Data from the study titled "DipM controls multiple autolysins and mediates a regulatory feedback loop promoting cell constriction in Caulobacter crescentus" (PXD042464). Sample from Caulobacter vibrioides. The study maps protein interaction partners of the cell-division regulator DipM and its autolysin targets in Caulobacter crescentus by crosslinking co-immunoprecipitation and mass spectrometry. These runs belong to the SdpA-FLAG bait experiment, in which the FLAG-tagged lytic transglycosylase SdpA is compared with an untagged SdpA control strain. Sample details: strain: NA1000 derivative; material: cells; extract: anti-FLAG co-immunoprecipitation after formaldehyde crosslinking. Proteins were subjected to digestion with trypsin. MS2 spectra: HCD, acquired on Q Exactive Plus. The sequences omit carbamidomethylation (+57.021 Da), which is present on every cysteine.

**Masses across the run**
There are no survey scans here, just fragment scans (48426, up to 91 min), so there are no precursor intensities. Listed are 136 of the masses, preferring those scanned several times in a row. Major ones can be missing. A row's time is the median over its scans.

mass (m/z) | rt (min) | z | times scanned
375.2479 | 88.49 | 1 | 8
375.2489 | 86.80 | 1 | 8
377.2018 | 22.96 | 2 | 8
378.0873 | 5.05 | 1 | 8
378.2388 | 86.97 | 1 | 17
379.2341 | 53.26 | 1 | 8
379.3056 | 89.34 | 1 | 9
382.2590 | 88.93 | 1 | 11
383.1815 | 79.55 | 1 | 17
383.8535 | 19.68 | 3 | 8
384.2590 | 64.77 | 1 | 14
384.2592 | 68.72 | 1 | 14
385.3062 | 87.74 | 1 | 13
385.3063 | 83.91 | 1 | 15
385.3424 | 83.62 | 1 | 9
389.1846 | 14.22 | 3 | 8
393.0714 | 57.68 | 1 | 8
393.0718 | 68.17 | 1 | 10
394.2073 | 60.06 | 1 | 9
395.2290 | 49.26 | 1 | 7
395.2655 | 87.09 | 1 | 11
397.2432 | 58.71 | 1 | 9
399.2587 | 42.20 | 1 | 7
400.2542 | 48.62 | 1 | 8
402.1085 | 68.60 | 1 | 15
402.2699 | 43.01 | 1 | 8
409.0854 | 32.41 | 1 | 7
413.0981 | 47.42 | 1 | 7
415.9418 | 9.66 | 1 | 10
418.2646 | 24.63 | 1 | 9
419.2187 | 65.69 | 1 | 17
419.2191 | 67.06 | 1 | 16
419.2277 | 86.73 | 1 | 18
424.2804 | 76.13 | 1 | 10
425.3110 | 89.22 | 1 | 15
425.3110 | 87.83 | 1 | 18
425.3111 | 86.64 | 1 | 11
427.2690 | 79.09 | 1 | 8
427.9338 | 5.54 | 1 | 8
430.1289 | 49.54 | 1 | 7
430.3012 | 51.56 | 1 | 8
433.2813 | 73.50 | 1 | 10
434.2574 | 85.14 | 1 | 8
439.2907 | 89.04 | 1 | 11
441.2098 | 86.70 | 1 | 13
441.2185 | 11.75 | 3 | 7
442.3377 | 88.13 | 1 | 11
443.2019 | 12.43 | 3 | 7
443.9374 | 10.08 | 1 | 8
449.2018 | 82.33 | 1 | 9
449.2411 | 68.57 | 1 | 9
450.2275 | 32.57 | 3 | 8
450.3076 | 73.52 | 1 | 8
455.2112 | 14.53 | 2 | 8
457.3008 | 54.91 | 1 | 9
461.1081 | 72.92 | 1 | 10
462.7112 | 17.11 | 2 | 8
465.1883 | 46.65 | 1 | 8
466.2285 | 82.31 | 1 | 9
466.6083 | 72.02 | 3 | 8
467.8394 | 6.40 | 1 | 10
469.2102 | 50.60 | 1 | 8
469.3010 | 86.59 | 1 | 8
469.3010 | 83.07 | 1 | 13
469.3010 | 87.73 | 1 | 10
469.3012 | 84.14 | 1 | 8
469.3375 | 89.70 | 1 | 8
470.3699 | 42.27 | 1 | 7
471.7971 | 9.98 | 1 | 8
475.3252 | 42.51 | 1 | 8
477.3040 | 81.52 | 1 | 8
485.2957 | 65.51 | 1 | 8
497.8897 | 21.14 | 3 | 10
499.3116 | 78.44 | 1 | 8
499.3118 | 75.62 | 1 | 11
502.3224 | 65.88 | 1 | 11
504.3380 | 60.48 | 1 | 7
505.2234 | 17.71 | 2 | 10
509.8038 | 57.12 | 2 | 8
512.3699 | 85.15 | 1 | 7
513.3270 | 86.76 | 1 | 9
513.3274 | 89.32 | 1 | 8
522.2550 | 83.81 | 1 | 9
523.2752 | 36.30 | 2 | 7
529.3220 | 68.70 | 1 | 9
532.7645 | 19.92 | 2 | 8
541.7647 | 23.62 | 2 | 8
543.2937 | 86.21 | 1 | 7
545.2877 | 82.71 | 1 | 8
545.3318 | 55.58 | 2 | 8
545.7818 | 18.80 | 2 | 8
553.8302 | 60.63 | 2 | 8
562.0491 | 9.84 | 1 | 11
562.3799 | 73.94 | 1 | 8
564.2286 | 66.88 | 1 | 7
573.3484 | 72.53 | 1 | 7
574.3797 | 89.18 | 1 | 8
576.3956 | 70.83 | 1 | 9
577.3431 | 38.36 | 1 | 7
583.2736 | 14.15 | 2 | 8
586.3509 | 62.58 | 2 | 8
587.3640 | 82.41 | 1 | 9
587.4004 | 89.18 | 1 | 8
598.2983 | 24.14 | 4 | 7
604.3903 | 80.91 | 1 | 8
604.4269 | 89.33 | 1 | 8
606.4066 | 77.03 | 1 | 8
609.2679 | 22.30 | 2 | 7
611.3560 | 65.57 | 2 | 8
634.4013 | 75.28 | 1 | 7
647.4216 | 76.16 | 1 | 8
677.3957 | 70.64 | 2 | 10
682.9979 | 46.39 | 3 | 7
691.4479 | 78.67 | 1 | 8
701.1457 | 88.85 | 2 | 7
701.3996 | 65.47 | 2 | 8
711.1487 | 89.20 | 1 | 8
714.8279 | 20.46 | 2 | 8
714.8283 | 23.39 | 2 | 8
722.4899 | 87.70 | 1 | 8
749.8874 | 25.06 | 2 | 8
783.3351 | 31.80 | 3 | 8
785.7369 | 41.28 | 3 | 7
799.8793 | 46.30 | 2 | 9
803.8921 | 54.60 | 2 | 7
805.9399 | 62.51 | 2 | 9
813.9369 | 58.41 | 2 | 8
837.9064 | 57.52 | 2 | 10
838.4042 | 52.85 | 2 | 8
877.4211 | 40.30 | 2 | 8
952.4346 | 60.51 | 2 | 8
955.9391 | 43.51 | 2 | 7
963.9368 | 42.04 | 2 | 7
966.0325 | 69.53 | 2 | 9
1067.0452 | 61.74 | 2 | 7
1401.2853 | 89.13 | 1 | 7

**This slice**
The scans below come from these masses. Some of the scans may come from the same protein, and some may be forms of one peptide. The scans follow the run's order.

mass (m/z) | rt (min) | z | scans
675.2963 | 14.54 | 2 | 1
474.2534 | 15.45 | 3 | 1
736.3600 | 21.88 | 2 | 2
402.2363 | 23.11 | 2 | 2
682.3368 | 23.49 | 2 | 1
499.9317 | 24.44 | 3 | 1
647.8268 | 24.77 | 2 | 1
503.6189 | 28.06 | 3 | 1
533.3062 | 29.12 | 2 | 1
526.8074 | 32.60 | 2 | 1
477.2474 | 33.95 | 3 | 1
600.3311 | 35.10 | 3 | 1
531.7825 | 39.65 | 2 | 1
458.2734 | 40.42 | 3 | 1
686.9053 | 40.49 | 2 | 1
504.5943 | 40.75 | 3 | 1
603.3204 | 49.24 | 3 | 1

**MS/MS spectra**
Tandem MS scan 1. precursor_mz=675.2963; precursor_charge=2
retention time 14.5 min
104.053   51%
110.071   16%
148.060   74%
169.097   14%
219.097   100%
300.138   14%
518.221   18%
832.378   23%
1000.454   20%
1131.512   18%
Leading candidate: AGKTDETEPAMAE (0.90)
Source protein: ATP-dependent clp protease ATP-binding subunit ClpA (clpA, A0A0H3C9D6)
Assignments: 104.053 [imm M], 148.060 [y1], 169.097 [int. PA], 219.097 [y2], 300.138 [int. PAM], 518.221 [y5], 832.378 [b8], 1000.454 [b10], 1131.512 [b11]

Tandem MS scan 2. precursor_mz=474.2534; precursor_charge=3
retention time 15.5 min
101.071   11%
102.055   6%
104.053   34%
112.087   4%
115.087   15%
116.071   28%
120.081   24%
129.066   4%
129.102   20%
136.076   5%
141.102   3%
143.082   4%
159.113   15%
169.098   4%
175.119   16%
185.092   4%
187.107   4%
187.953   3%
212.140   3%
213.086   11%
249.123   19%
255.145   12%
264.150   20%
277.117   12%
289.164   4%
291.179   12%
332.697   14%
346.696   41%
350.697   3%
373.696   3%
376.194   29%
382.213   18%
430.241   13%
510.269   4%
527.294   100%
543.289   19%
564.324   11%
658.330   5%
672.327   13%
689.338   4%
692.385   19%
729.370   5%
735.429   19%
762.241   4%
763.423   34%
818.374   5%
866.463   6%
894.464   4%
Leading candidate: PARPAAQAMPSAPR (0.90)
Assignments: 101.071 [imm Q], 104.053 [imm M], 112.087 [imm R-NH3], 115.087 [int. AA-CO], 141.102 [a2], 143.082 [int. AA], 169.098 [b2], 175.119 [y1], 185.092 [int. PS], 255.145 [y2-NH3], 264.150 [y5^2], 346.696 [b7^2], 382.213 [b8^2], 430.241 [y4], 510.269 [y5-NH3], 527.294 [y5], 564.324 [b6], 658.330 [y6], 692.385 [b7], 729.370 [y7], 735.429 [a8], 763.423 [b8], 866.463 [a9], 894.464 [b9]

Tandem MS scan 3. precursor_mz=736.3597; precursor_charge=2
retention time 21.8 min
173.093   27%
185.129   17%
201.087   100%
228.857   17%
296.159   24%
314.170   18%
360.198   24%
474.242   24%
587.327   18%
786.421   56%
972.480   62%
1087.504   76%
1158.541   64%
Leading candidate: EAIADGEAQLNGAGR (0.99)
Source protein: Phosphoglucosamine mutase (glmM, B8GXK7)
Assignments: 173.093 [a2], 185.129 [int. AI], 201.087 [b2], 296.159 [b3-H2O], 314.170 [b3], 360.198 [y4], 474.242 [y5], 587.327 [y6], 786.421 [y8], 972.480 [y10], 1087.504 [y11], 1158.541 [y12]

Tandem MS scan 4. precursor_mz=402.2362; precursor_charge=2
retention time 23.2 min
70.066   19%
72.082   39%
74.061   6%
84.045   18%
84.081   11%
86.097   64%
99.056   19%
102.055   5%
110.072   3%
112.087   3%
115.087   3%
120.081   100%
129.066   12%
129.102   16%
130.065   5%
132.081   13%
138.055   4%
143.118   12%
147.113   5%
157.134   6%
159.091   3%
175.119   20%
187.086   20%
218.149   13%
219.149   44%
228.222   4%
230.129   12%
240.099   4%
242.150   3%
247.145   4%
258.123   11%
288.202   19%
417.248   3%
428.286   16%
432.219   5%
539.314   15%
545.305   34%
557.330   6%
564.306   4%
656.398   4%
Leading candidate: FVEPIAK (0.98)
Source protein: Anthranilate phosphoribosyltransferase (trpD, B8GWP8)
Assignments: 70.066 [imm P], 72.082 [imm V], 84.045 [imm E-H2O], 84.081 [imm K-NH3], 86.097 [imm L/I], 102.055 [imm E], 120.081 [imm F], 129.102 [y1-H2O], 147.113 [y1], 218.149 [y2], 219.149 [a2], 247.145 [b2], 428.286 [y4], 539.314 [y5-H2O], 557.330 [y5], 656.398 [y6]

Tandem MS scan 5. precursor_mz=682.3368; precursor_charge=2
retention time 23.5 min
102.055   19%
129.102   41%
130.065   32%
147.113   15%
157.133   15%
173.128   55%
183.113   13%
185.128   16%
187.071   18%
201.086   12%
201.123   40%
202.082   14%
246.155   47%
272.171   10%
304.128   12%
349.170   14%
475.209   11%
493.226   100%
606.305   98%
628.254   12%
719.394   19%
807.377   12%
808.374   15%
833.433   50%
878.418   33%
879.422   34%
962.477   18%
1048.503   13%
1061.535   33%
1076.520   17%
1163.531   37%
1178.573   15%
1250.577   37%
Leading candidate: LSSNENILGSSDK (0.99)
Source protein: Histidinol-phosphate aminotransferase 1 (hisC1, Q9A671)
Assignments: 102.055 [imm E], 129.102 [y1-H2O], 147.113 [y1], 173.128 [a2], 183.113 [b2-H2O], 201.123 [b2], 202.082 [int. SN], 349.170 [y3], 475.209 [y5-H2O], 493.226 [y5], 606.305 [y6], 628.254 [b6-NH3], 719.394 [y7], 833.433 [y8], 962.477 [y9], 1076.520 [y10], 1163.531 [y11], 1250.577 [y12]

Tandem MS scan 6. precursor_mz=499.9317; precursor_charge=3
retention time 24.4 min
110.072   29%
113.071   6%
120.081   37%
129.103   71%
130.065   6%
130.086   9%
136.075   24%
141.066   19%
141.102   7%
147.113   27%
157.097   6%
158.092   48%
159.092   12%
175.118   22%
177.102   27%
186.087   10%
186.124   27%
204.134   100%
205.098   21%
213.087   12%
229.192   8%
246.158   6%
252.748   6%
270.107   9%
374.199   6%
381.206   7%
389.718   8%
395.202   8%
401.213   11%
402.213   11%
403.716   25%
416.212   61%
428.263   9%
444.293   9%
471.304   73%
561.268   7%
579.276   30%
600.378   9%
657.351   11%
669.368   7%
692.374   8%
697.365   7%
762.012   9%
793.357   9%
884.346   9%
Leading candidate: NAVDRLHIYPDGK (0.99)
Source protein: Histidinol-phosphate aminotransferase 1 (hisC1, Q9A671)
Assignments: 110.072 [imm H], 129.103 [y1-H2O], 130.086 [y1-NH3], 136.075 [imm Y], 147.113 [y1], 158.092 [a2], 186.087 [b2], 186.124 [y2-H2O], 204.134 [y2], 213.087 [int. PD], 270.107 [int. PDG], 395.202 [b7-NH3^2], 403.716 [b7^2], 416.212 [y4], 561.268 [y5-H2O], 579.276 [y5], 669.368 [b6]

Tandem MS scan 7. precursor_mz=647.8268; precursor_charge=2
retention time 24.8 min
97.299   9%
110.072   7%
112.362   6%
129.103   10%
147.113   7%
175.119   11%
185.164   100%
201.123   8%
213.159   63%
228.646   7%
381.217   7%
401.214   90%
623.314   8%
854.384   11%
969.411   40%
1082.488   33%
Leading candidate: IVIDCANGAAYK (0.99)
Source protein: Phosphoglucosamine mutase (glmM, B8GXK7)
Assignments: 129.103 [y1-H2O], 147.113 [y1], 185.164 [a2], 213.159 [b2], 381.217 [y3], 623.314 [y6], 854.384 [y8], 969.411 [y9], 1082.488 [y10]

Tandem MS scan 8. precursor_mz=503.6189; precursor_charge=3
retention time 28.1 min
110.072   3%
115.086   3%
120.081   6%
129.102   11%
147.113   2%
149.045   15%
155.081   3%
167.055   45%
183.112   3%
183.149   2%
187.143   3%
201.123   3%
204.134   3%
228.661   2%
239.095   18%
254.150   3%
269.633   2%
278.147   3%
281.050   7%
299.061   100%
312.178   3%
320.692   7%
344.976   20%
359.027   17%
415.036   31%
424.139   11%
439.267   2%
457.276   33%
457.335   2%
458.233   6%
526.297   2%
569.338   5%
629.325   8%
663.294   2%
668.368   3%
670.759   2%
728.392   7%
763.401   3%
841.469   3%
Leading candidate: TKNNPLLVGDPGVGK (0.99)
Source protein: ATP-dependent clp protease ATP-binding subunit ClpA (clpA, A0A0H3C9D6)
Assignments: 129.102 [y1-H2O], 147.113 [y1], 204.134 [y2], 269.633 [b5-NH3^2], 278.147 [b5^2], 457.276 [y5], 458.233 [b4], 629.325 [y7], 668.368 [b6], 728.392 [y8], 841.469 [y9]

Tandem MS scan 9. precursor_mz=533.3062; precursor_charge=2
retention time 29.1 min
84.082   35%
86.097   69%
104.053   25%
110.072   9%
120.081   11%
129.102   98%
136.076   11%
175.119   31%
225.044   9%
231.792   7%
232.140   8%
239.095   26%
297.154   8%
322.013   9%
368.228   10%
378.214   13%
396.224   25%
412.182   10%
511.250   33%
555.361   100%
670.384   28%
Leading candidate: [-17.0265]-QGKVDPLIGR (0.99)
Source protein: ATP-dependent clp protease ATP-binding subunit ClpA (clpA, A0A0H3C9D6)
Assignments: 84.082 [imm K-NH3], 86.097 [imm L/I], 175.119 [y1], 232.140 [y2], 297.154 [b3], 368.228 [a4], 378.214 [b4-H2O], 396.224 [b4], 511.250 [b5], 555.361 [y5], 670.384 [y6]

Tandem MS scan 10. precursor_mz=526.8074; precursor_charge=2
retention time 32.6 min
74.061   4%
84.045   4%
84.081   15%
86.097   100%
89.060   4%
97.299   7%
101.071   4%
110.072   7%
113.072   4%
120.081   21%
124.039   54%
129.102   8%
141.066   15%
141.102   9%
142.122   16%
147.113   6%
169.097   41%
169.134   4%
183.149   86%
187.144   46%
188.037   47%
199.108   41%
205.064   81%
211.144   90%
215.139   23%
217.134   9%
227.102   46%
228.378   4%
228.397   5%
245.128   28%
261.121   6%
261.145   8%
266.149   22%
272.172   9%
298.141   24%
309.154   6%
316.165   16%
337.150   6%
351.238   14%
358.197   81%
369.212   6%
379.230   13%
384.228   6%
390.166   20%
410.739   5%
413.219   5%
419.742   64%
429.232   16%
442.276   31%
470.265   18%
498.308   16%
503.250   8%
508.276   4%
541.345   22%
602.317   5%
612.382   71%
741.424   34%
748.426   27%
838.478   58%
Leading candidate: ITPEAVGLPR (0.99)
Source protein: Anthranilate phosphoribosyltransferase (trpD, B8GWP8)
Assignments: 74.061 [imm T], 84.045 [imm E-H2O], 86.097 [imm L/I], 187.144 [a2], 215.139 [b2], 272.172 [y2], 298.141 [int. PEA], 410.739 [y8-H2O^2], 419.742 [y8^2], 442.276 [y4], 470.265 [y9^2], 541.345 [y5], 612.382 [y6], 741.424 [y7], 838.478 [y8]

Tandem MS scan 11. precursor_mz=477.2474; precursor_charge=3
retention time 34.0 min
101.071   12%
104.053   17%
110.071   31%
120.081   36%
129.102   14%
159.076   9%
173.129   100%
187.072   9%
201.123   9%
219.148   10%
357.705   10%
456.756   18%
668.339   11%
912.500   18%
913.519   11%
Leading candidate: TVDAMPTHAAFLR (0.90)
Source protein: Tryptophan halogenase (CCNA_02896, A0A0H3CBS9)
Assignments: 104.053 [imm M], 110.071 [imm H], 120.081 [imm F], 159.076 [int. DA-CO], 173.129 [a2], 187.072 [int. DA], 201.123 [b2], 357.705 [y6^2], 456.756 [y8^2], 912.500 [y8]

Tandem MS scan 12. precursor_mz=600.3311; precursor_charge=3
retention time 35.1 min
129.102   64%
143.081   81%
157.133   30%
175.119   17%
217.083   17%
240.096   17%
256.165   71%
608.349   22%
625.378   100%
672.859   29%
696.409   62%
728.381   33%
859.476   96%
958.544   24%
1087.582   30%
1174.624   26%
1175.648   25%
Leading candidate: AALAQGLSEVYAPKQPR (0.99)
Source protein: CpxP-related protein (CCNA_02835, A0A0H3CD80)
Assignments: 143.081 [b2], 175.119 [y1], 217.083 [int. SE], 256.165 [b3], 608.349 [b7-NH3], 625.378 [b7], 672.859 [y12^2], 696.409 [y6], 728.381 [y13-NH3^2], 859.476 [y7], 958.544 [y8], 1087.582 [y9], 1174.624 [b12]

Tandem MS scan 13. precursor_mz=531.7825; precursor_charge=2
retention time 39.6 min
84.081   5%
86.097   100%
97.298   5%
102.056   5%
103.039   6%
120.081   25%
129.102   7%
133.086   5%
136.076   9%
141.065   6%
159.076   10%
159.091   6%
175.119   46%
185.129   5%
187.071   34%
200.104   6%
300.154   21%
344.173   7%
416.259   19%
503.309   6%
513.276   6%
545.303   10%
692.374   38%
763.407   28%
Leading candidate: GELAFEGALR (0.99)
Source protein: Phosphoserine phosphatase (CCNA_02182, A0A0H3C974)
Assignments: 86.097 [imm L/I], 102.056 [imm E], 120.081 [imm F], 159.076 [a2], 175.119 [y1], 185.129 [int. LA], 187.071 [b2], 300.154 [b3], 416.259 [y4], 545.303 [y5], 692.374 [y6], 763.407 [y7]

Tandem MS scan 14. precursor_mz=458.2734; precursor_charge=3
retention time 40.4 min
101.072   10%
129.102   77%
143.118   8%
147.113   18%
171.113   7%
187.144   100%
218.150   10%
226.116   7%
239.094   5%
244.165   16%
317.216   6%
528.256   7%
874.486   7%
Leading candidate: TIGVKEIESVVAK (0.90)
Source protein: ATP-dependent clp protease ATP-binding subunit ClpA (clpA, A0A0H3C9D6)
Assignments: 129.102 [y1-H2O], 143.118 [int. IG-CO], 147.113 [y1], 171.113 [int. IG], 187.144 [a2], 218.150 [y2], 244.165 [a3], 317.216 [y3], 874.486 [y8]

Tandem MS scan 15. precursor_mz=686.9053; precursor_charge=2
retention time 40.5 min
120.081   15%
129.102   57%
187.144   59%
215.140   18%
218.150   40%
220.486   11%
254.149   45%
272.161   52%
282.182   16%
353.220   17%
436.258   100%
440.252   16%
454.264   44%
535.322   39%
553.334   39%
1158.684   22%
Leading candidate: TIGVKEIESVVAK (0.90)
Source protein: ATP-dependent clp protease ATP-binding subunit ClpA (clpA, A0A0H3C9D6)
Assignments: 129.102 [y1-H2O], 187.144 [a2], 215.140 [b2], 218.150 [y2], 254.149 [b3-H2O], 272.161 [b3], 353.220 [b4-H2O], 1158.684 [y11]

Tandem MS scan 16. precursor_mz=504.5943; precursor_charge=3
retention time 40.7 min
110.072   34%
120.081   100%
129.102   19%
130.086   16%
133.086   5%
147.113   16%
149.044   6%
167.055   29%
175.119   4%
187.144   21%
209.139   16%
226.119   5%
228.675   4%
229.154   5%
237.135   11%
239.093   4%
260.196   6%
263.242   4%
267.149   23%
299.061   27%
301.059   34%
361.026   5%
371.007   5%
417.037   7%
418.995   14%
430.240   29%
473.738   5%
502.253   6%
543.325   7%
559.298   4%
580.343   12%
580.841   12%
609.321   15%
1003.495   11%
Leading candidate: FFTLGCDKLPSAR (0.99)
Source protein: DNA topoisomerase 4 subunit A (parC, O54478)
Assignments: 120.081 [imm F], 175.119 [y1], 267.149 [a2], 430.240 [y4], 473.738 [y8^2], 502.253 [y9^2], 543.325 [y5], 609.321 [y11^2], 1003.495 [y9]

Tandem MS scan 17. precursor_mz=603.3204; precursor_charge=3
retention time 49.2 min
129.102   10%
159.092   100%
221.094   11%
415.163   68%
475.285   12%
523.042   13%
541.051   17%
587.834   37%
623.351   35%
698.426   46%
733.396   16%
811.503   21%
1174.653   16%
Leading candidate: VGWGYAPEHIIAPIER (0.90)
Source protein: Histidinol-phosphate aminotransferase 1 (hisC1, Q9A671)
Assignments: 129.102 [a2], 159.092 [imm W], 221.094 [int. GY], 587.834 [y10^2], 623.351 [y11^2], 698.426 [y6], 733.396 [y13^2], 811.503 [y7], 1174.653 [y10]

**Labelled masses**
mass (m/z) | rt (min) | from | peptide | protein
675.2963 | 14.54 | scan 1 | AGKTDETEPAMAE | clpA
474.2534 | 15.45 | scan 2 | PARPAAQAMPSAPR | -
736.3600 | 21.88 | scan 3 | EAIADGEAQLNGAGR | glmM
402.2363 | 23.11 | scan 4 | FVEPIAK | trpD
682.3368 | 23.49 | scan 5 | LSSNENILGSSDK | hisC1
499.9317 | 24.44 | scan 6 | NAVDRLHIYPDGK | hisC1
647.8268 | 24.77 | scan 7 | IVIDCANGAAYK | glmM
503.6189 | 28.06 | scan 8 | TKNNPLLVGDPGVGK | clpA
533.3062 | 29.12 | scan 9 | [-17.0265]-QGKVDPLIGR | clpA
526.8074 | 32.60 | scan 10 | ITPEAVGLPR | trpD
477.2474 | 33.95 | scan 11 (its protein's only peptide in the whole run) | TVDAMPTHAAFLR | Tryptophan halogenase (A0A0H3CBS9) (rests on one peptide)
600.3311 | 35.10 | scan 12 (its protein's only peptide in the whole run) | AALAQGLSEVYAPKQPR | CpxP-related protein (A0A0H3CD80) (rests on one peptide)
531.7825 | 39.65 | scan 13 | GELAFEGALR | Phosphoserine phosphatase (A0A0H3C974)
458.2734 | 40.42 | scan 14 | TIGVKEIESVVAK | clpA
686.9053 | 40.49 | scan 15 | TIGVKEIESVVAK | clpA
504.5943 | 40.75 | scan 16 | FFTLGCDKLPSAR | parC
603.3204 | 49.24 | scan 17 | VGWGYAPEHIIAPIER | hisC1

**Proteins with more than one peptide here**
- Scans 1, 8, 9, 14 and 15: 4 peptides of ATP-dependent clp protease ATP-binding subunit ClpA (clpA, A0A0H3C9D6). These scans cover residues 194-203, 218-232, 432-444 and 764-776 of its 776 residues.
- Scans 3 and 7: 2 peptides of Phosphoglucosamine mutase (glmM, B8GXK7). These scans cover residues 181-192 and 396-410 of its 448 residues.
- Scans 4 and 10: 2 peptides of Anthranilate phosphoribosyltransferase (trpD, B8GWP8). These scans cover residues 201-207 and 249-258 of its 341 residues.
- Scans 5, 6 and 17: 3 peptides of Histidinol-phosphate aminotransferase 1 (hisC1, Q9A671). These scans cover residues 28-40, 47-59 and 225-240 of its 359 residues.